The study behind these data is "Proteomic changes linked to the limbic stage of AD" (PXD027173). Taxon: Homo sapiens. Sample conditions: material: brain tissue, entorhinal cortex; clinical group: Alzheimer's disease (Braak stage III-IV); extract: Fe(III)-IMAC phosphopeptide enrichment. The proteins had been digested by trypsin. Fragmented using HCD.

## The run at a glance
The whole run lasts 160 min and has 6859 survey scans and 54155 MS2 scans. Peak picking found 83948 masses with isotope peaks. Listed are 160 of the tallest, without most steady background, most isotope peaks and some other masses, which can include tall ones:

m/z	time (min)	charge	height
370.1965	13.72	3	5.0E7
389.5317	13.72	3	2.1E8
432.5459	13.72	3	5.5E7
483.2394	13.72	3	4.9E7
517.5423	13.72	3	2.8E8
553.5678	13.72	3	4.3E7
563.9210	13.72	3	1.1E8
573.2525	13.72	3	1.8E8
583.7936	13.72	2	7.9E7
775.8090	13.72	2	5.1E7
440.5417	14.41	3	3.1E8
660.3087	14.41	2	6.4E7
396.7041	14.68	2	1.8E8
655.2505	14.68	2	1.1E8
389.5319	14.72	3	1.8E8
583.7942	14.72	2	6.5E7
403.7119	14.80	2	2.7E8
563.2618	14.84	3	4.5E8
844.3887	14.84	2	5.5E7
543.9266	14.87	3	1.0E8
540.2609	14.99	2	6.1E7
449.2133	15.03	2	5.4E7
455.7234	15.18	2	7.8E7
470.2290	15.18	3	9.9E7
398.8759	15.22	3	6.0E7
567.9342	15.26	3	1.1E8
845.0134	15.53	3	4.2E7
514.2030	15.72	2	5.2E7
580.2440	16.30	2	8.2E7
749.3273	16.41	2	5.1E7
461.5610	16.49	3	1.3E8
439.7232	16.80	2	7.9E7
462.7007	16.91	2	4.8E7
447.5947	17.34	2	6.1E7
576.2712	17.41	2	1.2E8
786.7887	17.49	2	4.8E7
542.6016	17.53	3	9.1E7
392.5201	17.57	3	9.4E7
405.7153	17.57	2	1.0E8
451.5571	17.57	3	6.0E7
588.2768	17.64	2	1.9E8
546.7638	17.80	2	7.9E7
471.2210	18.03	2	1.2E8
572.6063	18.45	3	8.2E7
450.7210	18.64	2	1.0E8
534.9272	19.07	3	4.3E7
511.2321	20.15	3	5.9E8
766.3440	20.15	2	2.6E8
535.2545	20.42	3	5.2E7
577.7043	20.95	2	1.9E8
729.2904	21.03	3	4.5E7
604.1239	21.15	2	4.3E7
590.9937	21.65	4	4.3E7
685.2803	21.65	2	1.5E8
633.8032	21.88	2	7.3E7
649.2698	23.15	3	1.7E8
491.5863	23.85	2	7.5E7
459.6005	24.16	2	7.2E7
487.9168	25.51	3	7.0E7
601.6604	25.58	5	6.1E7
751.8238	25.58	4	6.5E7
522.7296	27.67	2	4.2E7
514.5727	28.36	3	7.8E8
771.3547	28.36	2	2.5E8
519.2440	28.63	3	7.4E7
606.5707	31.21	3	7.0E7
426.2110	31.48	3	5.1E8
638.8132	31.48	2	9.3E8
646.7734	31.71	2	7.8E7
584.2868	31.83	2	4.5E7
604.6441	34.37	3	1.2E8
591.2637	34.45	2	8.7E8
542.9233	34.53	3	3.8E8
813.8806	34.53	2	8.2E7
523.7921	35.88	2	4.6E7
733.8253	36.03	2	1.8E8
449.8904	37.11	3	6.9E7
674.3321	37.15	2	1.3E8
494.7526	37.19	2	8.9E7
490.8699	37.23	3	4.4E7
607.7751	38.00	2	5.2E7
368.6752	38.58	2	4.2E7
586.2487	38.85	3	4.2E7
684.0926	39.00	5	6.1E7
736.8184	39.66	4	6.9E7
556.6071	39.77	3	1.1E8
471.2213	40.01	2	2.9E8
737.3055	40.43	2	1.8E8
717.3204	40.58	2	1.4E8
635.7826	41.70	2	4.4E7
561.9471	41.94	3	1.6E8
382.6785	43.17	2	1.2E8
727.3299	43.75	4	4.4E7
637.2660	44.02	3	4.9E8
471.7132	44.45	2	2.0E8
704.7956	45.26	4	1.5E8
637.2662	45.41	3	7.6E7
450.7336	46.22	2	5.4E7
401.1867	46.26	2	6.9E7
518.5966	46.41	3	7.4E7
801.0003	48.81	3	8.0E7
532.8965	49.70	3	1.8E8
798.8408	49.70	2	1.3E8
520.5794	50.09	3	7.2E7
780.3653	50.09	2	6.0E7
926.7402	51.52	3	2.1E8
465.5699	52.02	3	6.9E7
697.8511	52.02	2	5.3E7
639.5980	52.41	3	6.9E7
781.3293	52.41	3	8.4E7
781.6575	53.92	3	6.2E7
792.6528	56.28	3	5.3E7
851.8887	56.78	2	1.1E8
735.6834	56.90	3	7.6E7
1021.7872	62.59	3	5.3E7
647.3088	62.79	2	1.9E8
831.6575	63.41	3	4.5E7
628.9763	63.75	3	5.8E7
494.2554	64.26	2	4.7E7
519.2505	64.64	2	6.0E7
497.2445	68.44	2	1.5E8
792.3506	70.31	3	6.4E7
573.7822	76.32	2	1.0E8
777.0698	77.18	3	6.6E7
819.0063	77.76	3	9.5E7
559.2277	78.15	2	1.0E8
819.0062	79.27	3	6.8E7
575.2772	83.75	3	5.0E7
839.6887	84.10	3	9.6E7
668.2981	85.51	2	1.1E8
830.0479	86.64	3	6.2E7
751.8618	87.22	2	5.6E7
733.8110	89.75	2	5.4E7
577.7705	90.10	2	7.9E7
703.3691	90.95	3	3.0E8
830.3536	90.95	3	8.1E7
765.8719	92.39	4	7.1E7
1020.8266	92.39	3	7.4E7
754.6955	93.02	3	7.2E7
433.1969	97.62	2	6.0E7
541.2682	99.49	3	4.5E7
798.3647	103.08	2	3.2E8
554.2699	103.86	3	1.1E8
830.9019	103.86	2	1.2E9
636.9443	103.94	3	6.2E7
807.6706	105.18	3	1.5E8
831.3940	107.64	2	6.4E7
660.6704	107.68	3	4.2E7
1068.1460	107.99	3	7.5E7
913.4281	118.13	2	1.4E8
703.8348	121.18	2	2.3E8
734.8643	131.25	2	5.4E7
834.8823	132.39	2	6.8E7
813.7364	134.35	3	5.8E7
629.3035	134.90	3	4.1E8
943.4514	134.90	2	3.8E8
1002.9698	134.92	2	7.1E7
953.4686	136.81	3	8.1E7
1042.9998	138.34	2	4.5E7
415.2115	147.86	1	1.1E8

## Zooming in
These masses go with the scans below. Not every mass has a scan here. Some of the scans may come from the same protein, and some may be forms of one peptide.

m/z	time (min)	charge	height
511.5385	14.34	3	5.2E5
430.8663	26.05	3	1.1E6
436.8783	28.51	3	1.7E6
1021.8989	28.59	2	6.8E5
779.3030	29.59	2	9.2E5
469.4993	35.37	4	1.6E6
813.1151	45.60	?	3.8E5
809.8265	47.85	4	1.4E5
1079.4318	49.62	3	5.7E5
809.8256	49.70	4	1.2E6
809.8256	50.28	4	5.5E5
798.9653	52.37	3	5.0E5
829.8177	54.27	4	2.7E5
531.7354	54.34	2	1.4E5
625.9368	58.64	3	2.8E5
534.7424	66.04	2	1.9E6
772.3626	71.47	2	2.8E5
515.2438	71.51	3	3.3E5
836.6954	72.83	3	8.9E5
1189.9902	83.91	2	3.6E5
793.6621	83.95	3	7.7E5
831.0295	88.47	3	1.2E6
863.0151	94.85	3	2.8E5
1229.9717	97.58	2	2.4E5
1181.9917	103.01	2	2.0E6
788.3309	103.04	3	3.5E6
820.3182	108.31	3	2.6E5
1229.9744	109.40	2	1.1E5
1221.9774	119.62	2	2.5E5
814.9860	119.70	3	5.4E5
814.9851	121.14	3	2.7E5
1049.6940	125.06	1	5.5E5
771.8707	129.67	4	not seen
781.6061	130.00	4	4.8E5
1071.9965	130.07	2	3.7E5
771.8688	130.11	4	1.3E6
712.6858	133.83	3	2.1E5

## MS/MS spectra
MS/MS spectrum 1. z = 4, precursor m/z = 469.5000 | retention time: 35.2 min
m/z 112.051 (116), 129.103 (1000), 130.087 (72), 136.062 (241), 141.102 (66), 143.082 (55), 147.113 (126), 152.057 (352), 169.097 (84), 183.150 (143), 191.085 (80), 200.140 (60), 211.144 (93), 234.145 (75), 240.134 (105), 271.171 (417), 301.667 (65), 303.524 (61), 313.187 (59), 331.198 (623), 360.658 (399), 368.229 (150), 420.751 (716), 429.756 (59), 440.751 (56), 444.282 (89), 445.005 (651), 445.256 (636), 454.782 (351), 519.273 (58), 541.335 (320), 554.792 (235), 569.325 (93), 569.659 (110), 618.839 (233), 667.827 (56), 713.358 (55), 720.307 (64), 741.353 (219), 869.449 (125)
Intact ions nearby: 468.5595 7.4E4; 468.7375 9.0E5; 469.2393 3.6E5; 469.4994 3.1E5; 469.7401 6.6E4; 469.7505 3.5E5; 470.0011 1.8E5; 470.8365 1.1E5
What each peak is:
147.11 → y1
234.15 → y2
331.20 → y3
444.28 → y4
541.34 → y5
271.17 → y5++
454.78 → y9++
303.52 → y9+++
667.83 → b12++
129.10 → y1-H2O
130.09 → y1-NH3
313.19 → y3-H2O
741.35 → b7-H3PO4
869.45 → b8-H3PO4
519.27 → b10-H3PO4++
554.79 → b11-H3PO4++
618.84 → b12-H3PO4++
445.01 → p-H3PO4++++
141.10 → internal-PA-CO
143.08 → internal-AA
169.10 → internal-PA
183.15 → internal-PL-CO
200.14 → internal-AK
211.14 → internal-PL
240.13 → internal-PAA
368.23 → internal-KPAA
445.26 → p-H3PO4++++ iso1
Assignment: ADSRES[Phospho]LKPAAKPLPSK
Match confidence: 0.60
Lower-ranked matches: ADS[Phospho]RESLKPAAKPLPSK (confidence 0.40)

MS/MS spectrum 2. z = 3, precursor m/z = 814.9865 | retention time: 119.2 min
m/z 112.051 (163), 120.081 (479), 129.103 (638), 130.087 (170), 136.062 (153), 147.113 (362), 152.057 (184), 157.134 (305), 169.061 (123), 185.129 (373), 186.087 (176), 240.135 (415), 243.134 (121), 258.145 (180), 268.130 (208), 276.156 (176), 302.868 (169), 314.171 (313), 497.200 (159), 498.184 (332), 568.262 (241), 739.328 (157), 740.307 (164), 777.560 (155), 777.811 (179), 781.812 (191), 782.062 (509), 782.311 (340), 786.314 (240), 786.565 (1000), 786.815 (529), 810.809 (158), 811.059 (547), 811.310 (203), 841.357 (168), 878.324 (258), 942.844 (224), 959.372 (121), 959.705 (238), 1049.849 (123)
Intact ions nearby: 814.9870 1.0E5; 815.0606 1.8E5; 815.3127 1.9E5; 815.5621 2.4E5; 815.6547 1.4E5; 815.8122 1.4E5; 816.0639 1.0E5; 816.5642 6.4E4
What each peak is:
147.11 → y1
185.13 → b2
314.17 → b3
129.10 → y1-H2O
130.09 → y1-NH3
157.13 → a2
782.31 → p-H3PO4+++
Assignment: IAELEEEQSQGS[Phospho]TTNS[Phospho]DWMK
Match confidence: 0.20
Lower-ranked matches: IAELEEEQS[Phospho]QGSTTNS[Phospho]DWMK (confidence 0.10); IAELEEEQSQGST[Phospho]TNS[Phospho]DWMK (confidence 0.10); IAELEEEQSQGSTT[Phospho]NS[Phospho]DWMK (confidence 0.05)

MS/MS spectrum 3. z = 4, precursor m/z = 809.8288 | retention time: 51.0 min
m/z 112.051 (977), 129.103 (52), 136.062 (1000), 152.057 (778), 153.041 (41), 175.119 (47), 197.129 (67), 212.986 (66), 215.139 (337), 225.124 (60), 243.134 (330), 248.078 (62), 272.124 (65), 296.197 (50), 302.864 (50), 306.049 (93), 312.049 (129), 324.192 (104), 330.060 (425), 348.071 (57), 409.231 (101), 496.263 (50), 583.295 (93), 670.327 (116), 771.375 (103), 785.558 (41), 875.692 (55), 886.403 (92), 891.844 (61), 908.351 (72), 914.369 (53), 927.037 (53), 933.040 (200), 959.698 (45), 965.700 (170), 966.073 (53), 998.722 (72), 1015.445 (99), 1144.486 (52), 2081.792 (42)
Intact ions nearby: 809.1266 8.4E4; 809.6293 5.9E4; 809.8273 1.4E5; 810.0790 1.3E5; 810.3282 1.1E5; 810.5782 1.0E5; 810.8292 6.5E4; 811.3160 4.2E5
What each peak is:
175.12 → y1
409.23 → y3
496.26 → y4
583.30 → y5
670.33 → y6
771.38 → y7
886.40 → y8
1015.45 → y9
1144.49 → y10
891.84 → y16++
908.35 → y25+++
965.70 → y27+++
998.72 → y28+++
243.13 → b2
225.12 → b2-H2O
324.19 → b3-H2O
215.14 → a2
272.12 → internal-VGD
Assignment: ELVGDTGSQEGDHEPSGS[Phospho]ETEEDTSSSPHR
Match confidence: 0.40
Lower-ranked matches: ELVGDTGSQEGDHEPS[Phospho]GSETEEDTSSSPHR (confidence 0.35); ELVGDTGSQEGDHEPSGSET[Phospho]EEDTSSSPHR (confidence 0.10)

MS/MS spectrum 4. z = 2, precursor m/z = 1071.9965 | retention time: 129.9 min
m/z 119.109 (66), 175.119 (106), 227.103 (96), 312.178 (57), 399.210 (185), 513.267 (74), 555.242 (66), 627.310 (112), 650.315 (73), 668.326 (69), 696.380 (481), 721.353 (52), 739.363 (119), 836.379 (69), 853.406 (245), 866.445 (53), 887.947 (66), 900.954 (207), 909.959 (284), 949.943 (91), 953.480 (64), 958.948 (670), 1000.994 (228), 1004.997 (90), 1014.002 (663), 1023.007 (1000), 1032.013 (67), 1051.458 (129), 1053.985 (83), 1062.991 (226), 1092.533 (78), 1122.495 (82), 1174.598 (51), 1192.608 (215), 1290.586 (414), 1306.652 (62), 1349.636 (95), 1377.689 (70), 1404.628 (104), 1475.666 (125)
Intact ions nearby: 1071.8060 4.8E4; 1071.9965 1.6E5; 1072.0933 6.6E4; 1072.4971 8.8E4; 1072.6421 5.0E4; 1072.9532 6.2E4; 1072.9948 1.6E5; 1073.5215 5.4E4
What each peak is:
175.12 → y1
312.18 → y2
399.21 → y3
696.38 → y6
1051.46 → y9
1122.50 → y10
1290.59 → y12
1404.63 → y13
1475.67 → y14
958.95 → y19++
227.10 → b2
555.24 → b6
668.33 → b7
739.36 → b8
853.41 → b9
1092.53 → b12
866.45 → y8-H3PO4
953.48 → y9-H3PO4
1192.61 → y12-H3PO4
1306.65 → y13-H3PO4
1377.69 → y14-H3PO4
909.96 → y19-H3PO4++
949.94 → y19-H2O++
650.32 → b7-H2O
721.35 → b8-H2O
836.38 → b9-NH3
1349.64 → b15-H3PO4
1023.01 → p-H3PO4++
1062.99 → p-H2O++
513.27 → internal-PSGSIA
Assignment: PEPSGSIANPAASTS[Phospho]PSLSHR
Match confidence: 0.95

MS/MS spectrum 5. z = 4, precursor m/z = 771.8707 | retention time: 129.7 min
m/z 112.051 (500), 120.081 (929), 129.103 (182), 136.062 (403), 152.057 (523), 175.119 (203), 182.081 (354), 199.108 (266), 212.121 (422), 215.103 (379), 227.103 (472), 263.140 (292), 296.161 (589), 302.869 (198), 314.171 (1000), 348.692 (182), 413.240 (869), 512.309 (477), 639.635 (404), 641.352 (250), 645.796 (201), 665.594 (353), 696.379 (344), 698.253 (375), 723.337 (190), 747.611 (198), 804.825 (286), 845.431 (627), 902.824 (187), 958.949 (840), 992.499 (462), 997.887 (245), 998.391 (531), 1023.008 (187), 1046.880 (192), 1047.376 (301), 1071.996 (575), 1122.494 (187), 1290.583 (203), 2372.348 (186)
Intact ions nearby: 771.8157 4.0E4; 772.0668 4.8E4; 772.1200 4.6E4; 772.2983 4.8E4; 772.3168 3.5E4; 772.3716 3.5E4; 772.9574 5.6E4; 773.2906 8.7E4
What each peak is:
175.12 → y1
696.38 → y6
348.69 → y6++
1122.49 → y10
1290.58 → y12
645.80 → y12++
958.95 → y19++
639.64 → y19+++
1072.00 → y21++
215.10 → b2
314.17 → b3
413.24 → b4
512.31 → b5
641.35 → b6
1023.01 → y21-H3PO4++
296.16 → b3-H2O
199.11 → internal-EP-CO
227.10 → internal-EP
Assignment: [Acetyl]-ATVVVEATEPEPSGSIANPAAS[Phospho]TSPSLSHR
Match confidence: 0.40
Lower-ranked matches: [Acetyl]-ATVVVEATEPEPSGSIANPAASTS[Phospho]PSLSHR (confidence 0.35); [Acetyl]-ATVVVEATEPEPSGSIANPAAST[Phospho]SPSLSHR (confidence 0.10)

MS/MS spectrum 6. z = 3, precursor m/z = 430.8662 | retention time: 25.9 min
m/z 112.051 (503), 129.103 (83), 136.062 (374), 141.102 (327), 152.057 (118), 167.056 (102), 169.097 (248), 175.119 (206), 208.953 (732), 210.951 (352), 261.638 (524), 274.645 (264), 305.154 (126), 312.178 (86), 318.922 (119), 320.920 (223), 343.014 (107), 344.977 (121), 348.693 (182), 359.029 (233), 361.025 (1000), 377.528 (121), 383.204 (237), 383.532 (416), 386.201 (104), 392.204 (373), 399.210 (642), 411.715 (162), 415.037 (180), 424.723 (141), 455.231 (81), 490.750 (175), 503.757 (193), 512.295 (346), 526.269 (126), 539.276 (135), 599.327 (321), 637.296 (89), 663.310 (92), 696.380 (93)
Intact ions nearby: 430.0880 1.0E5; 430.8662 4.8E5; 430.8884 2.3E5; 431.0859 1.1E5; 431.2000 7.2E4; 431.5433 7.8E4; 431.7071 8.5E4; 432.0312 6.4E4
Compared with scan 4, the neutral mass is about 852.40 Da lighter. The peaks in common include scan 4's y1, y2, y3 and y6.
What each peak is:
175.12 → y1
312.18 → y2
399.21 → y3
512.30 → y4
599.33 → y5
696.38 → y6
348.69 → y6++
169.10 → b2
383.20 → y7-H3PO4++
141.10 → a2
Assignment: PAASTS[Phospho]PSLSHR
Match confidence: 0.75
Lower-ranked matches: PAAS[Phospho]TSPSLSHR (confidence 0.20)

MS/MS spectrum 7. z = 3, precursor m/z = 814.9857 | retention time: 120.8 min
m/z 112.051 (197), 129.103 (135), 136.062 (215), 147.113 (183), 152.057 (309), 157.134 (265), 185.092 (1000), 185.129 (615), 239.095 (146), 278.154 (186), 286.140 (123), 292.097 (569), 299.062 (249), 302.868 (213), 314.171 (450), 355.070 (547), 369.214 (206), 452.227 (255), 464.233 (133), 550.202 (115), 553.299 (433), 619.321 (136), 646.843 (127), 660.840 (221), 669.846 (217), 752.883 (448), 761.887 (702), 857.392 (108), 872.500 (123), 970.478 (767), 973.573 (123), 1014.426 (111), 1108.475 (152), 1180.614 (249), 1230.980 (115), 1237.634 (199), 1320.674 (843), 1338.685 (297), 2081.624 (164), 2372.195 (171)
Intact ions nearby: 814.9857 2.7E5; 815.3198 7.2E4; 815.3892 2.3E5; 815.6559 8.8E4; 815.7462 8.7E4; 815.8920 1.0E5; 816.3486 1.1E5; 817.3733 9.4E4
What each peak is:
147.11 → y1
278.15 → y2
464.23 → y3
185.13 → b2
314.17 → b3
129.10 → y1-H2O
1108.48 → y10-H3PO4
157.13 → a2
Assignment: IAELEEEQS[Phospho]QGSTTNS[Phospho]DWMK
Match confidence: 0.45
Lower-ranked matches: IAELEEEQS[Phospho]QGSTT[Phospho]NSDWMK (confidence 0.20); IAELEEEQS[Phospho]QGST[Phospho]TNSDWMK (confidence 0.10); IAELEEEQS[Phospho]QGS[Phospho]TTNSDWMK (confidence 0.10)

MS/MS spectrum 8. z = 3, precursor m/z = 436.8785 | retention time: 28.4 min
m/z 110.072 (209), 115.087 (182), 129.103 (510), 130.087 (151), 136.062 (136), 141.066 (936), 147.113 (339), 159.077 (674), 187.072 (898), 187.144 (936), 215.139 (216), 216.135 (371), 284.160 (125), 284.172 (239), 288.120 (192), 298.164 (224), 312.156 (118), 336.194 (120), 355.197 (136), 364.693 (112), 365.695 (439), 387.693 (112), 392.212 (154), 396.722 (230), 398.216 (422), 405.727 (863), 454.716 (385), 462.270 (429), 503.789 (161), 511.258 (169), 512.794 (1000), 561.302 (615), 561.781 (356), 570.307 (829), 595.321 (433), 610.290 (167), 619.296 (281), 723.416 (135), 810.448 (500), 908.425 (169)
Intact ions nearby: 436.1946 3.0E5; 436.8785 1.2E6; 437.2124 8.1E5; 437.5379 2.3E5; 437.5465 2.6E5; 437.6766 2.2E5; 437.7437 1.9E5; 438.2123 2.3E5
What each peak is:
147.11 → y1
284.17 → y2
908.43 → y7
454.72 → y7++
511.26 → y8++
561.78 → y9++
619.30 → y10++
187.07 → b2
288.12 → b3
129.10 → y1-H2O
130.09 → y1-NH3
595.32 → y5-H3PO4
298.16 → y5-H3PO4++
723.42 → y6-H3PO4
810.45 → y7-H3PO4
405.73 → y7-H3PO4++
462.27 → y8-H3PO4++
512.79 → y9-H3PO4++
570.31 → y10-H3PO4++
610.29 → y10-H2O++
159.08 → a2
187.14 → internal-TI-CO
215.14 → internal-TI
216.14 → internal-SK
110.07 → imm(H)
Assignment: ADTISKS[Phospho]ELHK
Match confidence: 0.99

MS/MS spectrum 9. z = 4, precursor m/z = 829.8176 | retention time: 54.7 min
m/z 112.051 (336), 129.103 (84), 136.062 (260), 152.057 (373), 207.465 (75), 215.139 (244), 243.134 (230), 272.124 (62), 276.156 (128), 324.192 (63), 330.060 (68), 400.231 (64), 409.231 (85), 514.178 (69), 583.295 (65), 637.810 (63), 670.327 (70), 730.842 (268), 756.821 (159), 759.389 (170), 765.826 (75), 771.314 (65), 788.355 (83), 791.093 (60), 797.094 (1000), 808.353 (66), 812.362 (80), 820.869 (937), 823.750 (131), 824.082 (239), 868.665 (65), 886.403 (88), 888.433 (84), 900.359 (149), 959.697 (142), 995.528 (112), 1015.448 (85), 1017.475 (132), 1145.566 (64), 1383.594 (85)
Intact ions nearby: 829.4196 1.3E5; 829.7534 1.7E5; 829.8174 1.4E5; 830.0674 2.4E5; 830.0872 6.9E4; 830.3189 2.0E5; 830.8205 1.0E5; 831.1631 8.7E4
What each peak is:
409.23 → y3
583.30 → y5
670.33 → y6
886.40 → y8
1015.45 → y9
243.13 → b2
324.19 → b3-H2O
215.14 → a2
Assignment: ELVGDTGS[Phospho]QEGDHEPS[Phospho]GSETEEDTSSSPHR
Match confidence: 0.10
Lower-ranked matches: ELVGDTGS[Phospho]QEGDHEPSGS[Phospho]ETEEDTSSSPHR (confidence 0.10); ELVGDTGSQEGDHEPS[Phospho]GS[Phospho]ETEEDTSSSPHR (confidence 0.10); ELVGDT[Phospho]GSQEGDHEPS[Phospho]GSETEEDTSSSPHR (confidence 0.05)

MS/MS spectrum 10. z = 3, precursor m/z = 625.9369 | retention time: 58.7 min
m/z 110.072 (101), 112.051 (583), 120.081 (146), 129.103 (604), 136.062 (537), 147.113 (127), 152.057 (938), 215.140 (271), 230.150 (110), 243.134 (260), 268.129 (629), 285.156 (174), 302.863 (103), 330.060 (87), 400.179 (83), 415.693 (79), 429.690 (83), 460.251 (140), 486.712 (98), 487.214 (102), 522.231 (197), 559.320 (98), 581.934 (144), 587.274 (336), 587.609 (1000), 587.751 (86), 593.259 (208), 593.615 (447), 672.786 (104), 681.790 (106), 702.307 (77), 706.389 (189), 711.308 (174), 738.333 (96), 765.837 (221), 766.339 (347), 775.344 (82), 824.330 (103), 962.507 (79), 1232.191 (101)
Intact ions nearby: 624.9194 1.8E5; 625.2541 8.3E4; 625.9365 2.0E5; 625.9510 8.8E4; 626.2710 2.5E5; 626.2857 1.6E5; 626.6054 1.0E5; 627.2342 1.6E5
What each peak is:
147.11 → y1
702.31 → y6
230.15 → b2
711.31 → b6
429.69 → b7++
486.71 → b8++
522.23 → b9++
587.75 → b10++
681.79 → b12++
738.33 → b13++
129.10 → y1-H2O
672.79 → b12-H2O++
110.07 → imm(H)
120.08 → imm(F)
487.21 → b8++ iso1
Assignment: TKDNDHFNAMTSLSS[Phospho]K
Match confidence: 0.50
Lower-ranked matches: TKDNDHFNAMTSLS[Phospho]SK (confidence 0.30); TKDNDHFNAMTS[Phospho]LSSK (confidence 0.10); TKDNDHFNAMT[Phospho]SLSSK (confidence 0.05)

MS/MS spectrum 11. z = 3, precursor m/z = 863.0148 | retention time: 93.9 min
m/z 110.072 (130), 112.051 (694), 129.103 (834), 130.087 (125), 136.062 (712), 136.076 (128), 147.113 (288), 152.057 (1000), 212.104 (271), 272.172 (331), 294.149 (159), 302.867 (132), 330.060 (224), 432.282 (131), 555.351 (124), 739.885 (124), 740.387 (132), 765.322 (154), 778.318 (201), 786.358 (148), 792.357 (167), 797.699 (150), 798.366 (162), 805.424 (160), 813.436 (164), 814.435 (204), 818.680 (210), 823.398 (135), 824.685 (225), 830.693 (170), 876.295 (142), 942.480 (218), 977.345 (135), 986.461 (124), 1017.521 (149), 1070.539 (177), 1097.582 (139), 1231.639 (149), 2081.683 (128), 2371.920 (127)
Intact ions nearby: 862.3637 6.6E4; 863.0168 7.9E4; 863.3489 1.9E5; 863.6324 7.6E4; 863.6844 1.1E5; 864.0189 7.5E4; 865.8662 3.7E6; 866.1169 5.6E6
What each peak is:
147.11 → y1
294.15 → y2
876.30 → y6
977.35 → y7
555.35 → b5
813.44 → b7
942.48 → b8
1070.54 → b9
129.10 → y1-H2O
130.09 → y1-NH3
778.32 → y6-H3PO4
Assignment: KIAELEEEQS[Phospho]QGSTTNS[Phospho]DWM[Oxidation]K
Match confidence: 0.40
Lower-ranked matches: KIAELEEEQSQGS[Phospho]TTNS[Phospho]DWM[Oxidation]K (confidence 0.40)

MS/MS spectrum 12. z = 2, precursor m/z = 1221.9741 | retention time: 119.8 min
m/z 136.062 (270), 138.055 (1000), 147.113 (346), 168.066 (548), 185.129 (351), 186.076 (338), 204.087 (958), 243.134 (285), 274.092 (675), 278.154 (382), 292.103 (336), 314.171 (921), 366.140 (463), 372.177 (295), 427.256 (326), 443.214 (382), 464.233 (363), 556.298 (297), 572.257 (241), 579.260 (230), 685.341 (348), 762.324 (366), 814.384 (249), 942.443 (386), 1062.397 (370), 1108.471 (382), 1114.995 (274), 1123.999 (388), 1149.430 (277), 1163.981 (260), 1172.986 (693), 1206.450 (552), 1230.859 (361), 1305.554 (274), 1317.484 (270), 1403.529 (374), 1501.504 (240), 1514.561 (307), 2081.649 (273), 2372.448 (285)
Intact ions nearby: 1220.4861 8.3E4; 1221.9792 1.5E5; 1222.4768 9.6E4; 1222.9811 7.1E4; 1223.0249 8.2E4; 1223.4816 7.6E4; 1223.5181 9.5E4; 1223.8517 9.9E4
What each peak is:
147.11 → y1
278.15 → y2
464.23 → y3
579.26 → y4
1062.40 → y8
1149.43 → y9
1206.45 → y10
1501.50 → y12
185.13 → b2
314.17 → b3
427.26 → b4
556.30 → b5
685.34 → b6
814.38 → b7
942.44 → b8
762.32 → y6-H3PO4
1108.47 → y10-H3PO4
1317.48 → y11-NH3
1403.53 → y12-H3PO4
1172.99 → p-H3PO4++
243.13 → internal-EL
372.18 → internal-ELE
443.21 → internal-AELE
Assignment: IAELEEEQS[Phospho]QGSTTNS[Phospho]DWMK
Match confidence: 0.95

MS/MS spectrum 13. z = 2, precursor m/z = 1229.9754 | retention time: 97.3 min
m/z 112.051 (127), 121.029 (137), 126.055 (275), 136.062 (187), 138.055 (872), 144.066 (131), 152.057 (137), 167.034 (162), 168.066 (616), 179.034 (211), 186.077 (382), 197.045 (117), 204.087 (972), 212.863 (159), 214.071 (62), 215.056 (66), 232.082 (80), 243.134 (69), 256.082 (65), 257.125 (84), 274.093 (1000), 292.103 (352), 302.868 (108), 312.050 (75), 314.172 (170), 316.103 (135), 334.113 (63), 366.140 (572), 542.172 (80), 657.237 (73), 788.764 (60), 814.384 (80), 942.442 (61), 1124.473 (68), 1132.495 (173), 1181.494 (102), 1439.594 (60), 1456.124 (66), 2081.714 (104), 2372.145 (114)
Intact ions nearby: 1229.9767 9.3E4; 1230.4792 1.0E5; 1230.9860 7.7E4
What each peak is:
314.17 → b3
814.38 → b7
942.44 → b8
1124.47 → y10-H3PO4
Assignment: IAELEEEQS[Phospho]QGSTTNS[Phospho]DWM[Oxidation]K
Match confidence: 0.40
Lower-ranked matches: IAELEEEQS[Phospho]QGSTT[Phospho]NSDWM[Oxidation]K (confidence 0.05)

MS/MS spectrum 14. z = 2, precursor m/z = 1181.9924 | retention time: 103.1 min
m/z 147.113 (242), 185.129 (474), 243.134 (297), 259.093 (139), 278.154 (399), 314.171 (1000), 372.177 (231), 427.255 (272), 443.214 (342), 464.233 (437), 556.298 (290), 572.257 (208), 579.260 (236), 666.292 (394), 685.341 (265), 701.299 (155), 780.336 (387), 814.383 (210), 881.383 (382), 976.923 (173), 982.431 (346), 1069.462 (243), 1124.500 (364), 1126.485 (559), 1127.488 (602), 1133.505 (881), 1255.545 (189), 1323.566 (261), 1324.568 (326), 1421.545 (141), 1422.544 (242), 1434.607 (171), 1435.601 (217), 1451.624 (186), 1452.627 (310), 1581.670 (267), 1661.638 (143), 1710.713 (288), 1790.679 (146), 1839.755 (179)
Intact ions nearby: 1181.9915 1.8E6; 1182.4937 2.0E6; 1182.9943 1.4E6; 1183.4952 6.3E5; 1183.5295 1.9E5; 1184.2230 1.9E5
Relative to scan 12, the neutral mass is about 79.96 Da lighter. Recurring here: that scan's b4, b5, b6, b7, y1, y2, y3 and y4. Moved by the same mass: scan 12's y8 to 982.43, y9 to 1069.46, y10 to 1126.49, y12 to 1421.55.
What each peak is:
147.11 → y1
278.15 → y2
464.23 → y3
579.26 → y4
666.29 → y5
780.34 → y6
881.38 → y7
982.43 → y8
1069.46 → y9
1126.49 → y10
1421.55 → y12
185.13 → b2
314.17 → b3
427.26 → b4
556.30 → b5
685.34 → b6
814.38 → b7
1323.57 → y12-H3PO4
1451.62 → y13-H3PO4
243.13 → internal-EL
259.09 → internal-EE
372.18 → internal-ELE
443.21 → internal-AELE
1127.49 → y10 iso1
1324.57 → y12-H3PO4 iso1
1422.54 → y12 iso1
1452.63 → y13-H3PO4 iso1
Assignment: IAELEEEQS[Phospho]QGSTTNSDWMK
Match confidence: 0.99

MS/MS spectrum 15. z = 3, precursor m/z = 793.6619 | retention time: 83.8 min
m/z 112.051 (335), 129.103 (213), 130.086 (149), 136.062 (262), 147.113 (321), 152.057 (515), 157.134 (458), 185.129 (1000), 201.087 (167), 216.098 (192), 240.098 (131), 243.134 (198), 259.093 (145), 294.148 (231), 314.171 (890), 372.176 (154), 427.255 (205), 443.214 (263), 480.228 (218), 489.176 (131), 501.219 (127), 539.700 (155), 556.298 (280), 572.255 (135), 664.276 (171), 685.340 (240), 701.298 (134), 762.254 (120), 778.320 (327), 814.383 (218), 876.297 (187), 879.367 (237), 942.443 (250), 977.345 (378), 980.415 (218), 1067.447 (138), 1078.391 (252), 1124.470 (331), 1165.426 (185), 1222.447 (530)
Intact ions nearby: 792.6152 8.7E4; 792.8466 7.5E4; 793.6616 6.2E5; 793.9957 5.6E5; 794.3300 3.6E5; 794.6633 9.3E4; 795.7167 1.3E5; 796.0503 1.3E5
Against scan 14, this peptide measures about 15.99 Da heavier. The peaks in common include that scan's b2, b3, b4, b5, b6, b7 and y1. Shifted by that mass: that scan's y2 to 294.15, y3 to 480.23.
What each peak is:
147.11 → y1
294.15 → y2
480.23 → y3
762.25 → y5
876.30 → y6
977.35 → y7
489.18 → y7++
1078.39 → y8
539.70 → y8++
1165.43 → y9
1222.45 → y10
185.13 → b2
314.17 → b3
427.26 → b4
556.30 → b5
685.34 → b6
814.38 → b7
942.44 → b8
129.10 → y1-H2O
130.09 → y1-NH3
664.28 → y5-H3PO4
778.32 → y6-H3PO4
879.37 → y7-H3PO4
980.42 → y8-H3PO4
1067.45 → y9-H3PO4
1124.47 → y10-H3PO4
157.13 → a2
201.09 → internal-AE
216.10 → internal-QS
243.13 → internal-EL
259.09 → internal-EE
372.18 → internal-ELE
443.21 → internal-AELE
501.22 → internal-ELEE
Assignment: IAELEEEQSQGSTTNS[Phospho]DWM[Oxidation]K
Match confidence: 0.99

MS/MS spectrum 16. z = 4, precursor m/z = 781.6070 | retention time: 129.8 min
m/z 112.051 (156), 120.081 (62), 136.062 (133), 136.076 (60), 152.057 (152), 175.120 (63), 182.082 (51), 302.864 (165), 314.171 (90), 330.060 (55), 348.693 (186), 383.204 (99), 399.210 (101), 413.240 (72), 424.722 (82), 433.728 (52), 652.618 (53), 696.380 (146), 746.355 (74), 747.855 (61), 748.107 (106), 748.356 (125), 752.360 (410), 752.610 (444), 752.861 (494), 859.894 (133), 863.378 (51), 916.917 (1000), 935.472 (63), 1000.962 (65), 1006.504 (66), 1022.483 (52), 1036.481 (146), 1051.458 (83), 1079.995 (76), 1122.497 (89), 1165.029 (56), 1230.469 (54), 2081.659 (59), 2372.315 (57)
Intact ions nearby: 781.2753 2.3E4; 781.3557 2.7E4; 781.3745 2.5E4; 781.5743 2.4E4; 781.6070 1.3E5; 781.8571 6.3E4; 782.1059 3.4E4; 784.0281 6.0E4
What each peak is:
175.12 → y1
399.21 → y3
696.38 → y6
348.69 → y6++
863.38 → y7
1051.46 → y9
1122.50 → y10
383.20 → y7-H3PO4++
433.73 → y8-H3PO4++
Assignment: AT[Phospho]VVVEATEPEPSGSIANPAASTS[Phospho]PSLSHR at M+1
Match confidence: 0.30
Lower-ranked matches: ATVVVEATEPEPS[Phospho]GSIANPAASTS[Phospho]PSLSHR at M+1 (confidence 0.10); ATVVVEATEPEPSGS[Phospho]IANPAASTS[Phospho]PSLSHR at M+1 (confidence 0.10); ATVVVEAT[Phospho]EPEPSGSIANPAASTS[Phospho]PSLSHR at M+1 (confidence 0.05)

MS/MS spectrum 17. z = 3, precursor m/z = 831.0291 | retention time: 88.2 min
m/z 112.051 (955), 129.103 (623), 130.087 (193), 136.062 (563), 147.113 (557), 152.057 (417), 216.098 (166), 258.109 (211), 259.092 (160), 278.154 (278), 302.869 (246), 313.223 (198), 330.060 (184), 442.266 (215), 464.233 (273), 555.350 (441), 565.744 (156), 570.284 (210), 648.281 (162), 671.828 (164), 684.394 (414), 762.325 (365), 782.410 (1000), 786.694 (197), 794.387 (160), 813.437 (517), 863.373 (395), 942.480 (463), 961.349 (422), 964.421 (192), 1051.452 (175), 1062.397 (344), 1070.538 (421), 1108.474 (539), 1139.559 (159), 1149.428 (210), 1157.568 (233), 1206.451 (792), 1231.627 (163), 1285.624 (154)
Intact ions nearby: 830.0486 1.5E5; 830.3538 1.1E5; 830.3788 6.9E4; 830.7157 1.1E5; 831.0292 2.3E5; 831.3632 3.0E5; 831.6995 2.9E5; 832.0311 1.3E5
Relative to scan 12, this peptide measures about 48.13 Da heavier. Shared peaks include that scan's y1, y2, y3, y8, y9 and y10.
What each peak is:
147.11 → y1
278.15 → y2
464.23 → y3
961.35 → y7
1062.40 → y8
1149.43 → y9
1206.45 → y10
313.22 → b3
442.27 → b4
555.35 → b5
684.39 → b6
813.44 → b7
942.48 → b8
1070.54 → b9
1157.57 → b10
1285.62 → b11
671.83 → b12++
129.10 → y1-H2O
130.09 → y1-NH3
648.28 → y5-H3PO4
762.33 → y6-H3PO4
863.37 → y7-H3PO4
964.42 → y8-H3PO4
1051.45 → y9-H3PO4
1108.47 → y10-H3PO4
1139.56 → b10-H2O
570.28 → b10-H2O++
216.10 → internal-QS
258.11 → internal-EQ
259.09 → internal-EE
Assignment: KIAELEEEQSQGSTTNS[Phospho]DWMK
Match confidence: 0.99

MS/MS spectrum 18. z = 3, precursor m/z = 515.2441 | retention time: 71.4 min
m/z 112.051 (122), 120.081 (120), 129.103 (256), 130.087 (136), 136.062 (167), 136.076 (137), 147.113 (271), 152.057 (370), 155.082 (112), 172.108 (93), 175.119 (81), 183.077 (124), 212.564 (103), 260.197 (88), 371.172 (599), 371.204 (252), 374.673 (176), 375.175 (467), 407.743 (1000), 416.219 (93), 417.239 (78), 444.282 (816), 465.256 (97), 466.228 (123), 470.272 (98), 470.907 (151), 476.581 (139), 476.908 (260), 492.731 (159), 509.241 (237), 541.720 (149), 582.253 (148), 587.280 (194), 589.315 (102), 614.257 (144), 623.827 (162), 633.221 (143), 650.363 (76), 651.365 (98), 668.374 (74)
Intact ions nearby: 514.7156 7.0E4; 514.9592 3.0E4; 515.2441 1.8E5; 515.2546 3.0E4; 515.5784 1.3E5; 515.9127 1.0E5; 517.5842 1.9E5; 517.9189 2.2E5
What each peak is:
147.11 → y1
260.20 → y2
444.28 → y4
407.74 → y7++
465.26 → y8++
589.32 → y10++
129.10 → y1-H2O
130.09 → y1-NH3
623.83 → y11-H3PO4++
183.08 → b2-NH3
541.72 → b9-H2O++
172.11 → a2
509.24 → p-H2O+++
371.20 → internal-DVR
120.08 → imm(F)
Assignment: QAS[Phospho]FTDVRDPSLK
Match confidence: 0.98

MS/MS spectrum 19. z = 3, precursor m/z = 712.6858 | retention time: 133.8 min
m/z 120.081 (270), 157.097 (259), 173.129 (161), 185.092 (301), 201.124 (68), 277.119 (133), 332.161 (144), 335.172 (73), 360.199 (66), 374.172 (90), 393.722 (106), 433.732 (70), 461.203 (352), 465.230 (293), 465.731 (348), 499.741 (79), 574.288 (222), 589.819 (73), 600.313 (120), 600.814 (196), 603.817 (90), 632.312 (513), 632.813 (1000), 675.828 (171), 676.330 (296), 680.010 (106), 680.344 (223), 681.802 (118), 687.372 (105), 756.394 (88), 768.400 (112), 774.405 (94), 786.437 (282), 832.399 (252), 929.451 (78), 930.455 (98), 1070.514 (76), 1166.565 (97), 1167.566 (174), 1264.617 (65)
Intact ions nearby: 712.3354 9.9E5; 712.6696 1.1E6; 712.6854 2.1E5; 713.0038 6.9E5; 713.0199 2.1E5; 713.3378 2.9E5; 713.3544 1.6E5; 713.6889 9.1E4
What each peak is:
786.44 → y7
393.72 → y7++
201.12 → b2
1070.51 → b11
173.13 → a2
120.08 → imm(F)
Assignment: SLSLGGHVGFDS[Phospho]LPDQLVSK
Match confidence: 0.15
Lower-ranked matches: SLS[Phospho]LGGHVGFDSLPDQLVSK (confidence 0.10)

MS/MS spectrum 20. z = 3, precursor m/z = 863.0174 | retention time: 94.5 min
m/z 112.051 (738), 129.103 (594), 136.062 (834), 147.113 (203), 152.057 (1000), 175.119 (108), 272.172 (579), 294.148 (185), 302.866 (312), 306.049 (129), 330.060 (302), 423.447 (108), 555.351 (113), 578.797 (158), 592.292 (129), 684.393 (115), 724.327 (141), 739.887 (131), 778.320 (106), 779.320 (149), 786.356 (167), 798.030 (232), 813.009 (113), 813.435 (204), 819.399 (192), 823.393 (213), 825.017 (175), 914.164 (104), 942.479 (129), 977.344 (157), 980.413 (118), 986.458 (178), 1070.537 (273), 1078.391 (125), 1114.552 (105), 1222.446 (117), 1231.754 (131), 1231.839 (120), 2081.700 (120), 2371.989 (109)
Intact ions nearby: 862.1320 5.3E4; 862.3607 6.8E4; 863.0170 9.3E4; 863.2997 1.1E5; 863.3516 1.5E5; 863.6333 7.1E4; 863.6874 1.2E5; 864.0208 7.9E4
Against scan 17, this peptide measures about 95.96 Da heavier. The peaks in common include scan 17's b5, b6, b7, b8, b9 and y1.
What each peak is:
147.11 → y1
294.15 → y2
977.34 → y7
1078.39 → y8
1222.45 → y10
555.35 → b5
684.39 → b6
813.44 → b7
942.48 → b8
1070.54 → b9
129.10 → y1-H2O
778.32 → y6-H3PO4
980.41 → y8-H3PO4
Assignment: KIAELEEEQS[Phospho]QGSTTNS[Phospho]DWM[Oxidation]K
Match confidence: 0.95

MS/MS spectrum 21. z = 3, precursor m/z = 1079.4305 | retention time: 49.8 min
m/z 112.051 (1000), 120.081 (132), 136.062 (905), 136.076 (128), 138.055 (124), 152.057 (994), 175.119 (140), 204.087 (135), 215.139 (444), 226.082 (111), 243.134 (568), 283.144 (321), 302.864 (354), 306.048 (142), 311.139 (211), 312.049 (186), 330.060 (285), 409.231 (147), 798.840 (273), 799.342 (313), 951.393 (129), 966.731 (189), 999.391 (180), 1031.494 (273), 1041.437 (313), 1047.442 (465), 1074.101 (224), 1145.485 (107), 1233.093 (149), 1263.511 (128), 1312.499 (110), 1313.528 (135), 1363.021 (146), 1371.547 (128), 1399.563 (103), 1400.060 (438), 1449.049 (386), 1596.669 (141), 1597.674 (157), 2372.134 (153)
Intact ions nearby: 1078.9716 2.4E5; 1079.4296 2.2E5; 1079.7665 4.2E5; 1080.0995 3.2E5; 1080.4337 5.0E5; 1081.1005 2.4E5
What each peak is:
175.12 → y1
409.23 → y3
243.13 → b2
283.14 → y5-H3PO4++
215.14 → a2
Assignment: ELVGDTGSQEGDHEPSGSETEEDTSSS[Phospho]PHR
Match confidence: 0.30
Lower-ranked matches: ELVGDTGSQEGDHEPSGSETEEDTS[Phospho]SSPHR (confidence 0.05); ELVGDTGSQEGDHEPSGSETEEDTSS[Phospho]SPHR (confidence 0.05)

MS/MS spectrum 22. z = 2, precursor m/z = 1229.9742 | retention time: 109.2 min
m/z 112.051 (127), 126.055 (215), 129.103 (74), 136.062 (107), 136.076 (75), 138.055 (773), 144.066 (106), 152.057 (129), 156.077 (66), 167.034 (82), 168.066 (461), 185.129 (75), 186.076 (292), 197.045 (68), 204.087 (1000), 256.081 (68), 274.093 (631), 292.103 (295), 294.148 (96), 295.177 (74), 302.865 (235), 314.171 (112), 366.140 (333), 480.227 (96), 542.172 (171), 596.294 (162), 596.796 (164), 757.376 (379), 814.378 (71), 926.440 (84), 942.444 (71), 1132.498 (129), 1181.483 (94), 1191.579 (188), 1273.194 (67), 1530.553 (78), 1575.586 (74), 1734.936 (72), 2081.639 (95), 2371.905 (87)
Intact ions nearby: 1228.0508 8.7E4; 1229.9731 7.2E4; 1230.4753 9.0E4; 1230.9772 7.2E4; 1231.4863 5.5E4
What each peak is:
294.15 → y2
480.23 → y3
185.13 → b2
314.17 → b3
814.38 → b7
942.44 → b8
129.10 → y1-H2O
Assignment: IAELEEEQS[Phospho]QGSTTNS[Phospho]DWM[Oxidation]K
Match confidence: 0.30
Lower-ranked matches: IAELEEEQSQGS[Phospho]TTNS[Phospho]DWM[Oxidation]K (confidence 0.20); IAELEEEQS[Phospho]QGSTT[Phospho]NSDWM[Oxidation]K (confidence 0.05); IAELEEEQSQGST[Phospho]TNS[Phospho]DWM[Oxidation]K (confidence 0.05)

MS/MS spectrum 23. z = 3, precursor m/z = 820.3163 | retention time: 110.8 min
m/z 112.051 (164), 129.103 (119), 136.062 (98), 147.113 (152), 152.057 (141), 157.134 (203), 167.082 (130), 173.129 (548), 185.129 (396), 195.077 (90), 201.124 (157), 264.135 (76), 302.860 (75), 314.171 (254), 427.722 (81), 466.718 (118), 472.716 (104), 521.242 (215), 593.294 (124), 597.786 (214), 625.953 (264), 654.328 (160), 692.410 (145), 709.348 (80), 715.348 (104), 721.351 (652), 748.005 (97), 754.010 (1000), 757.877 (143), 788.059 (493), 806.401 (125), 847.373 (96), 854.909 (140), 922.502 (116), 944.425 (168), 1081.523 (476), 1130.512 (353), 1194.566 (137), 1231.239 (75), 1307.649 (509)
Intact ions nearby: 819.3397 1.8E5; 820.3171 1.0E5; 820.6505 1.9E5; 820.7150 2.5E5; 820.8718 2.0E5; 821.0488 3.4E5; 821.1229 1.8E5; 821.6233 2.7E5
What each peak is:
147.11 → y1
185.13 → b2
314.17 → b3
129.10 → y1-H2O
157.13 → a2
Assignment: IAELEEEQSQGS[Phospho]TTNS[Phospho]DWM[Oxidation]K
Match confidence: 0.20
Lower-ranked matches: IAELEEEQS[Phospho]QGSTTNS[Phospho]DWM[Oxidation]K (confidence 0.15); IAELEEEQSQGST[Phospho]TNS[Phospho]DWM[Oxidation]K (confidence 0.05); IAELEEEQSQGSTT[Phospho]NS[Phospho]DWM[Oxidation]K (confidence 0.05)

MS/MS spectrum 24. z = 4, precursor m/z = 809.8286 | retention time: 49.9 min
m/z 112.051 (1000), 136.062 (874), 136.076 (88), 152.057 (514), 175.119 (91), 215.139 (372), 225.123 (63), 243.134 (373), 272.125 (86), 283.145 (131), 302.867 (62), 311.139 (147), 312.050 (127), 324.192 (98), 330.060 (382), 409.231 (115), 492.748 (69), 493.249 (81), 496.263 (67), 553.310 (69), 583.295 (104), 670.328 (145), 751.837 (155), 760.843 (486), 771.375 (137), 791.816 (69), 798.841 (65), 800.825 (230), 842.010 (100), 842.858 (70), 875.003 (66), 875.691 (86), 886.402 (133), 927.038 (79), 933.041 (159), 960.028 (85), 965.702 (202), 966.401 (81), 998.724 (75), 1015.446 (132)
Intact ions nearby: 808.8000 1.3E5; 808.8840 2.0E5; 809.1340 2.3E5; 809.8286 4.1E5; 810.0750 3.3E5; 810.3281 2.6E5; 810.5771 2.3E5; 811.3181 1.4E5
What each peak is:
175.12 → y1
409.23 → y3
496.26 → y4
583.30 → y5
670.33 → y6
771.38 → y7
886.40 → y8
1015.45 → y9
965.70 → y27+++
998.72 → y28+++
243.13 → b2
283.15 → y5-H2O++
842.86 → y16-H3PO4++
225.12 → b2-H2O
324.19 → b3-H2O
215.14 → a2
272.13 → internal-VGD
Assignment: ELVGDTGSQEGDHEPS[Phospho]GSETEEDTSSSPHR
Match confidence: 0.35
Lower-ranked matches: ELVGDTGSQEGDHEPSGS[Phospho]ETEEDTSSSPHR (confidence 0.30); ELVGDTGSQEGDHEPSGSET[Phospho]EEDTSSSPHR (confidence 0.10); ELVGDTGS[Phospho]QEGDHEPSGSETEEDTSSSPHR (confidence 0.05)

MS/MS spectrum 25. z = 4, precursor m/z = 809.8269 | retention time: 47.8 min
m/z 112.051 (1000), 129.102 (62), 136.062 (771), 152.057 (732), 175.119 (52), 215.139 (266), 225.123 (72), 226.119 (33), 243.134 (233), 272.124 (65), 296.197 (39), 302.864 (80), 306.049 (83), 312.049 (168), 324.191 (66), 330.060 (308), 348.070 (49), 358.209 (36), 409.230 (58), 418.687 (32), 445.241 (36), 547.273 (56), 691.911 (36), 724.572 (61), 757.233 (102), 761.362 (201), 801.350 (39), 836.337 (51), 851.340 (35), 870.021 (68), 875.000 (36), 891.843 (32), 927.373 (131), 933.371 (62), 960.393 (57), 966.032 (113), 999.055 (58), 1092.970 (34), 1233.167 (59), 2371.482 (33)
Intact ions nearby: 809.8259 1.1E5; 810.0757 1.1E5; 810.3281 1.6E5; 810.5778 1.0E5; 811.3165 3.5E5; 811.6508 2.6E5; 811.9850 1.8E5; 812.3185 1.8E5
What each peak is:
175.12 → y1
409.23 → y3
851.34 → y7
891.84 → y16++
243.13 → b2
225.12 → b2-H2O
324.19 → b3-H2O
215.14 → a2
Assignment: ELVGDTGSQEGDHEPSGSETEEDTSSS[Phospho]PHR
Match confidence: 0.40
Lower-ranked matches: ELVGDTGSQEGDHEPSGSETEEDTSS[Phospho]SPHR (confidence 0.10); ELVGDTGSQEGDHEPSGSETEEDTS[Phospho]SSPHR (confidence 0.05)

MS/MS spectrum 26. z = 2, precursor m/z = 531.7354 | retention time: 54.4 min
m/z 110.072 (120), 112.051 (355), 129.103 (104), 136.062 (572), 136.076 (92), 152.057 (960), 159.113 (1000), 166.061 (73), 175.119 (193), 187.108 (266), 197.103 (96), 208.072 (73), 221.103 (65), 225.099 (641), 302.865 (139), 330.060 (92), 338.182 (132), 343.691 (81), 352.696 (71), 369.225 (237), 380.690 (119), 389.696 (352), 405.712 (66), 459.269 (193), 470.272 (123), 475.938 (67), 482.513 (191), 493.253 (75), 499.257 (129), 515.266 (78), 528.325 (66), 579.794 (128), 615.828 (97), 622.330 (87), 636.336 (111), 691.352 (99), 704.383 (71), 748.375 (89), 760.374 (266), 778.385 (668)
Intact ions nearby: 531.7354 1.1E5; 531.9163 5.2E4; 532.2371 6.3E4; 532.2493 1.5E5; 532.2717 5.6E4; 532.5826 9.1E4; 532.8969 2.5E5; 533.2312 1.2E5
What each peak is:
175.12 → y1
459.27 → y4
622.33 → y5
187.11 → b2
691.35 → y6-H3PO4
778.39 → y7-H3PO4
389.70 → y7-H3PO4++
159.11 → a2
136.08 → imm(Y)
Assignment: SVSS[Phospho]YGNIR
Match confidence: 0.90
Lower-ranked matches: SVS[Phospho]SYGNIR (confidence 0.05)

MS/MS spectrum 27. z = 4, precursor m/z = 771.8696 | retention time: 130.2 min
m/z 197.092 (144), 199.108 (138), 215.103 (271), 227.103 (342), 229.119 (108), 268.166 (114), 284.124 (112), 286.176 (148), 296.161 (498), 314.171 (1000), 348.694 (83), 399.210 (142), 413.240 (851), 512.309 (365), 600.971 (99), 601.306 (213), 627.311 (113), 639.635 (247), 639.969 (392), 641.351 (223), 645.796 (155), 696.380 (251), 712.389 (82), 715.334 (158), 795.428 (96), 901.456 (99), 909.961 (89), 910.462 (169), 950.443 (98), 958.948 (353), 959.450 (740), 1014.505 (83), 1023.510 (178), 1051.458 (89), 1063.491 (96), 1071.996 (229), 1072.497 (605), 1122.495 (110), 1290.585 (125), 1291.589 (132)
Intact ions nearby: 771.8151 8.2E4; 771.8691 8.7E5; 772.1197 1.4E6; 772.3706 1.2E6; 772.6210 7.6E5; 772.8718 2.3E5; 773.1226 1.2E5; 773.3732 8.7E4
What each peak is:
399.21 → y3
696.38 → y6
348.69 → y6++
1051.46 → y9
1122.50 → y10
1290.59 → y12
645.80 → y12++
958.95 → y19++
639.64 → y19+++
1072.00 → y21++
215.10 → b2
314.17 → b3
413.24 → b4
512.31 → b5
641.35 → b6
712.39 → b7
909.96 → y19-H3PO4++
950.44 → y19-NH3++
1063.49 → y21-NH3++
197.09 → b2-H2O
296.16 → b3-H2O
795.43 → b8-H2O
286.18 → a3
199.11 → internal-EP-CO
227.10 → internal-EP
229.12 → internal-VE
639.97 → y19+++ iso1
910.46 → y19-H3PO4++ iso1
959.45 → y19++ iso1
1291.59 → y12 iso1
Assignment: [Acetyl]-ATVVVEATEPEPSGSIANPAASTS[Phospho]PSLSHR
Match confidence: 0.50
Lower-ranked matches: [Acetyl]-ATVVVEATEPEPSGSIANPAAS[Phospho]TSPSLSHR (confidence 0.30); [Acetyl]-ATVVVEATEPEPSGSIANPAAST[Phospho]SPSLSHR (confidence 0.10)

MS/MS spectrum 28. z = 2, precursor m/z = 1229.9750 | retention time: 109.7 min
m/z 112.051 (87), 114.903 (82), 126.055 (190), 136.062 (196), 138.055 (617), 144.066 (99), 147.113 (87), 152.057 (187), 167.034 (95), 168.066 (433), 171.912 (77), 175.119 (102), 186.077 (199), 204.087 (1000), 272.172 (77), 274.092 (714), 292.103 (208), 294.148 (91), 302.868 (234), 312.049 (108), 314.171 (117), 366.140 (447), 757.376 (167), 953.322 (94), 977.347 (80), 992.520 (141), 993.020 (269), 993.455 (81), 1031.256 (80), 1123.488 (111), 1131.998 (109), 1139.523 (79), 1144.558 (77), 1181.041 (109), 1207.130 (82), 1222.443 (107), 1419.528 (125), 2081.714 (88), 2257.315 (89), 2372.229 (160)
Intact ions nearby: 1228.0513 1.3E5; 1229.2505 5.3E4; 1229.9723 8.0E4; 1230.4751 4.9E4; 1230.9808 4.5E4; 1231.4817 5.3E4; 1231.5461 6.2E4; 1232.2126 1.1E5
Relative to scan 15, the neutral mass is about 79.97 Da heavier. Recurring here: that scan's b3, y1, y2, y7 and y10.
What each peak is:
147.11 → y1
294.15 → y2
977.35 → y7
1222.44 → y10
314.17 → b3
1419.53 → y12-H3PO4
1139.52 → b10-H3PO4
Assignment: IAELEEEQS[Phospho]QGSTTNS[Phospho]DWM[Oxidation]K
Match confidence: 0.65
Lower-ranked matches: IAELEEEQS[Phospho]QGSTT[Phospho]NSDWM[Oxidation]K (confidence 0.10); IAELEEEQSQGS[Phospho]TTNS[Phospho]DWM[Oxidation]K (confidence 0.05)

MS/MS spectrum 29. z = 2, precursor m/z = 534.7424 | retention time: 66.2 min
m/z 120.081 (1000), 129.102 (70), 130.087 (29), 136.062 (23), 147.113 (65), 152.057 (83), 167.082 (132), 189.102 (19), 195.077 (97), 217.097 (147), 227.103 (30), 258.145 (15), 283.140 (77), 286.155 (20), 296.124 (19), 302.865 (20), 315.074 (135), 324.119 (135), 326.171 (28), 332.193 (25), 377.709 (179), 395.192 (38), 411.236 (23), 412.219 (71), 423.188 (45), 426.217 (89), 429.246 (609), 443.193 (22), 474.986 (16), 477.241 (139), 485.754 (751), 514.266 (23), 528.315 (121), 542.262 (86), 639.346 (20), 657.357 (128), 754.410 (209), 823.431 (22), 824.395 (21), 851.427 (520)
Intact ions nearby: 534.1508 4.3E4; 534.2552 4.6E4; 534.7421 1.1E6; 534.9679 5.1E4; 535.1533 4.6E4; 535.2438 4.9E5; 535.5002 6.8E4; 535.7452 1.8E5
What each peak is:
147.11 → y1
332.19 → y3
429.25 → y4
528.32 → y5
657.36 → y6
754.41 → y7
377.71 → y7++
315.07 → b2
129.10 → y1-H2O
130.09 → y1-NH3
258.15 → y2-NH3
411.24 → y4-H2O
412.22 → y4-NH3
639.35 → y6-H2O
823.43 → y8-H3PO4
217.10 → b2-H3PO4
443.19 → b4-H3PO4
542.26 → b5-H3PO4
824.40 → b8-H3PO4
485.75 → p-H3PO4++
227.10 → internal-PE
283.14 → internal-PGQ
326.17 → internal-PEV
120.08 → imm(F)
Assignment: FS[Phospho]PEVPGQK
Match confidence: 0.99

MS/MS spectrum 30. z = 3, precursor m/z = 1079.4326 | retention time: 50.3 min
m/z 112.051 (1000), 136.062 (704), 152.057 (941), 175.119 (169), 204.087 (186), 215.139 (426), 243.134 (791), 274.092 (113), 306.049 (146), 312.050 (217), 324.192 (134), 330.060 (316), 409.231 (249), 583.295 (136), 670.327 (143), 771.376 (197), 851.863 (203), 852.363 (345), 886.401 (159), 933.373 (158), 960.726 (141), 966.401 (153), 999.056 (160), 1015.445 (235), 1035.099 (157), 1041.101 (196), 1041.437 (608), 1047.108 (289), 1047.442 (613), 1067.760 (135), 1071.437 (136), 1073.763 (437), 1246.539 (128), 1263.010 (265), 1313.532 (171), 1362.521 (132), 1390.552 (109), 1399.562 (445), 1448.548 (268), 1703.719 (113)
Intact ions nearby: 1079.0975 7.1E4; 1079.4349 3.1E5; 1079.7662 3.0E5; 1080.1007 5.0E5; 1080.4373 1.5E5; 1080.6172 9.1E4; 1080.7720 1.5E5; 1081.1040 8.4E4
What each peak is:
175.12 → y1
409.23 → y3
583.30 → y5
670.33 → y6
771.38 → y7
886.40 → y8
1015.45 → y9
851.86 → y16++
243.13 → b2
324.19 → b3-H2O
215.14 → a2
1073.76 → p-NH3+++
852.36 → y16++ iso1
Assignment: ELVGDTGS[Phospho]QEGDHEPSGSETEEDTSSSPHR
Match confidence: 0.45
Lower-ranked matches: ELVGDT[Phospho]GSQEGDHEPSGSETEEDTSSSPHR (confidence 0.35)

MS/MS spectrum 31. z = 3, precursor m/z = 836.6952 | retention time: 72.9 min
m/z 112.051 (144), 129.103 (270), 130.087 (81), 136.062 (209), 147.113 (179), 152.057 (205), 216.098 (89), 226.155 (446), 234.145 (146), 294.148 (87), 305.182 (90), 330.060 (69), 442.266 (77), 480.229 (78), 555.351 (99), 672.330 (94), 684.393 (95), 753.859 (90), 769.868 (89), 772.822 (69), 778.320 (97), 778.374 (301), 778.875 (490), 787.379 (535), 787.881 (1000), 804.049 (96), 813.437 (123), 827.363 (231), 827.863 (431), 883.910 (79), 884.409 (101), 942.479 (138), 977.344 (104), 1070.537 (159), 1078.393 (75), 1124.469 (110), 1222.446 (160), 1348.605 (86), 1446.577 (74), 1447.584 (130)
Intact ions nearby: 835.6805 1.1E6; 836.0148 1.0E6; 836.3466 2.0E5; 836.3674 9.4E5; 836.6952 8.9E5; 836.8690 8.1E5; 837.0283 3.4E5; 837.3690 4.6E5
What each peak is:
147.11 → y1
294.15 → y2
480.23 → y3
977.34 → y7
1078.39 → y8
1222.45 → y10
442.27 → b4
555.35 → b5
684.39 → b6
813.44 → b7
942.48 → b8
1070.54 → b9
129.10 → y1-H2O
130.09 → y1-NH3
778.32 → y6-H3PO4
1124.47 → y10-H3PO4
Assignment: KIAELEEEQSQGSTTNS[Phospho]DWM[Oxidation]K at M+1
Match confidence: 0.90

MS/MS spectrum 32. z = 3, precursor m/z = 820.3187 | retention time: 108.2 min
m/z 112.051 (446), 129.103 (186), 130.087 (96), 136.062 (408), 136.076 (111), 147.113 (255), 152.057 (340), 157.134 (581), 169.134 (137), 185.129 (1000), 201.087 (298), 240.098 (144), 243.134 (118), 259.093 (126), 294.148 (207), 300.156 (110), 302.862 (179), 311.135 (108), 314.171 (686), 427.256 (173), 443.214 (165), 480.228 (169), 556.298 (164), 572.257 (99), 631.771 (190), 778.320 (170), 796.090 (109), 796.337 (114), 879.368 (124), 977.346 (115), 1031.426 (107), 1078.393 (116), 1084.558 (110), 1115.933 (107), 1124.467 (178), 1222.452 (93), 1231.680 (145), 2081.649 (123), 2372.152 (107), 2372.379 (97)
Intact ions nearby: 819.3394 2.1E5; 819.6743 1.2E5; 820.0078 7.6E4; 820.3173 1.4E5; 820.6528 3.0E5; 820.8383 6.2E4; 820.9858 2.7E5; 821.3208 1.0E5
Relative to scan 15, the neutral mass is about 79.97 Da heavier. Shared peaks include scan 15's b4, b5, y1, y2, y3, y7, y8 and y10.
What each peak is:
147.11 → y1
294.15 → y2
480.23 → y3
977.35 → y7
1078.39 → y8
1222.45 → y10
185.13 → b2
314.17 → b3
427.26 → b4
556.30 → b5
129.10 → y1-H2O
130.09 → y1-NH3
778.32 → y6-H3PO4
879.37 → y7-H3PO4
1124.47 → y10-H3PO4
157.13 → a2
201.09 → internal-AE
243.13 → internal-EL
259.09 → internal-EE
443.21 → internal-AELE
Assignment: IAELEEEQS[Phospho]QGSTTNS[Phospho]DWM[Oxidation]K
Match confidence: 0.85
Lower-ranked matches: IAELEEEQS[Phospho]QGSTT[Phospho]NSDWM[Oxidation]K (confidence 0.15)

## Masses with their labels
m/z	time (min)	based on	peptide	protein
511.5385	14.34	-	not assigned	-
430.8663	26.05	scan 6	PAASTS[Phospho]PSLSHR (site uncertain)	MAP1B
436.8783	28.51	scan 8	ADTISKS[Phospho]ELHK	SEPTIN8
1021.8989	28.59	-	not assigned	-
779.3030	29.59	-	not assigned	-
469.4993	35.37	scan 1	ADSRES[Phospho]LKPAAKPLPSK (site uncertain)	MAP1B
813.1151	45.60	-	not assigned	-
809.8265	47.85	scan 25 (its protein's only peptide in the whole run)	ELVGDTGSQEGDHEPSGSETEEDTSSS[Phospho]PHR (only a guess)	SMIM13, if the peptide is right (rests on one peptide)
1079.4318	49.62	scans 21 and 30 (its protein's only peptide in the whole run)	ELVGDTGS[Phospho]QEGDHEPSGSETEEDTSSSPHR (only a guess)	SMIM13, if the peptide is right (rests on one peptide)
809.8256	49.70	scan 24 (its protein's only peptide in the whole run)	ELVGDTGSQEGDHEPS[Phospho]GSETEEDTSSSPHR (site uncertain)	SMIM13 (rests on one peptide)
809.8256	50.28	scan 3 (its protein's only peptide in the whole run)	ELVGDTGSQEGDHEPSGS[Phospho]ETEEDTSSSPHR (site uncertain)	SMIM13 (rests on one peptide)
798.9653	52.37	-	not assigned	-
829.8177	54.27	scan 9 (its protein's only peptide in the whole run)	ELVGDTGS[Phospho]QEGDHEPS[Phospho]GSETEEDTSSSPHR (only a guess)	SMIM13, if the peptide is right (rests on one peptide)
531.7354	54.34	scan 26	SVSS[Phospho]YGNIR (site uncertain)	RPTOR
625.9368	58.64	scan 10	TKDNDHFNAMTSLSS[Phospho]K (site uncertain)	VPS13A
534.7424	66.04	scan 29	FS[Phospho]PEVPGQK	MAP1B
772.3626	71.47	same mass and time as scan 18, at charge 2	QAS[Phospho]FTDVRDPSLK	VPS13A
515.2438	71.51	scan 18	QAS[Phospho]FTDVRDPSLK	VPS13A
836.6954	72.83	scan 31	KIAELEEEQSQGSTTNS[Phospho]DWM[Oxidation]K at M+1	MAP1B
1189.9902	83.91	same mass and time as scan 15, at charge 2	IAELEEEQSQGSTTNS[Phospho]DWM[Oxidation]K	MAP1B
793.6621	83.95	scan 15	IAELEEEQSQGSTTNS[Phospho]DWM[Oxidation]K	MAP1B
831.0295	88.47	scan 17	KIAELEEEQSQGSTTNS[Phospho]DWMK	MAP1B
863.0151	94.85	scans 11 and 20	KIAELEEEQS[Phospho]QGSTTNS[Phospho]DWM[Oxidation]K	MAP1B
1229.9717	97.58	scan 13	IAELEEEQS[Phospho]QGSTTNS[Phospho]DWM[Oxidation]K (only a guess)	MAP1B, if the peptide is right
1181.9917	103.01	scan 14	IAELEEEQS[Phospho]QGSTTNSDWMK	MAP1B
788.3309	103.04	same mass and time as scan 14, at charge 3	IAELEEEQS[Phospho]QGSTTNSDWMK	MAP1B
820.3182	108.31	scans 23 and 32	IAELEEEQS[Phospho]QGSTTNS[Phospho]DWM[Oxidation]K (site uncertain)	MAP1B
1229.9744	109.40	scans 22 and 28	IAELEEEQS[Phospho]QGSTTNS[Phospho]DWM[Oxidation]K (uncertain)	MAP1B, if the peptide is right
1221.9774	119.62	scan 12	IAELEEEQS[Phospho]QGSTTNS[Phospho]DWMK	MAP1B
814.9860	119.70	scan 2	IAELEEEQSQGS[Phospho]TTNS[Phospho]DWMK (only a guess)	MAP1B, if the peptide is right
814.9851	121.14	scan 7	IAELEEEQS[Phospho]QGSTTNS[Phospho]DWMK (only a guess)	MAP1B, if the peptide is right
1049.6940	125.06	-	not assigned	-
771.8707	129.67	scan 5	[Acetyl]-ATVVVEATEPEPSGSIANPAAS[Phospho]TSPSLSHR (site uncertain)	MAP1B
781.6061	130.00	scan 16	AT[Phospho]VVVEATEPEPSGSIANPAASTS[Phospho]PSLSHR at M+1 (only a guess)	MAP1B, if the peptide is right
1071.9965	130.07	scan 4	PEPSGSIANPAASTS[Phospho]PSLSHR	MAP1B
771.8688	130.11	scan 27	[Acetyl]-ATVVVEATEPEPSGSIANPAASTS[Phospho]PSLSHR (site uncertain)	MAP1B
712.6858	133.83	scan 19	SLSLGGHVGFDS[Phospho]LPDQLVSK (only a guess)	SEPTIN8, if the peptide is right

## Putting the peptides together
- Scans 1, 4, 5, 6, 11, 12, 14, 15, 17, 20, 27, 29, 31 and 32: 7 peptides of Microtubule-associated protein 1B (MAP1B, P46821). These scans cover residues 2-31, 90-98, 327-347 and 539-555 of its 2468 residues. Scans 2, 7, 13, 16, 22, 23 and 28 may belong here too.
- Scans 10 and 18: 2 peptides of Intermembrane lipid transfer protein VPS13A (VPS13A, Q96RL7). These scans cover residues 1414-1426 and 1922-1937 of its 3174 residues.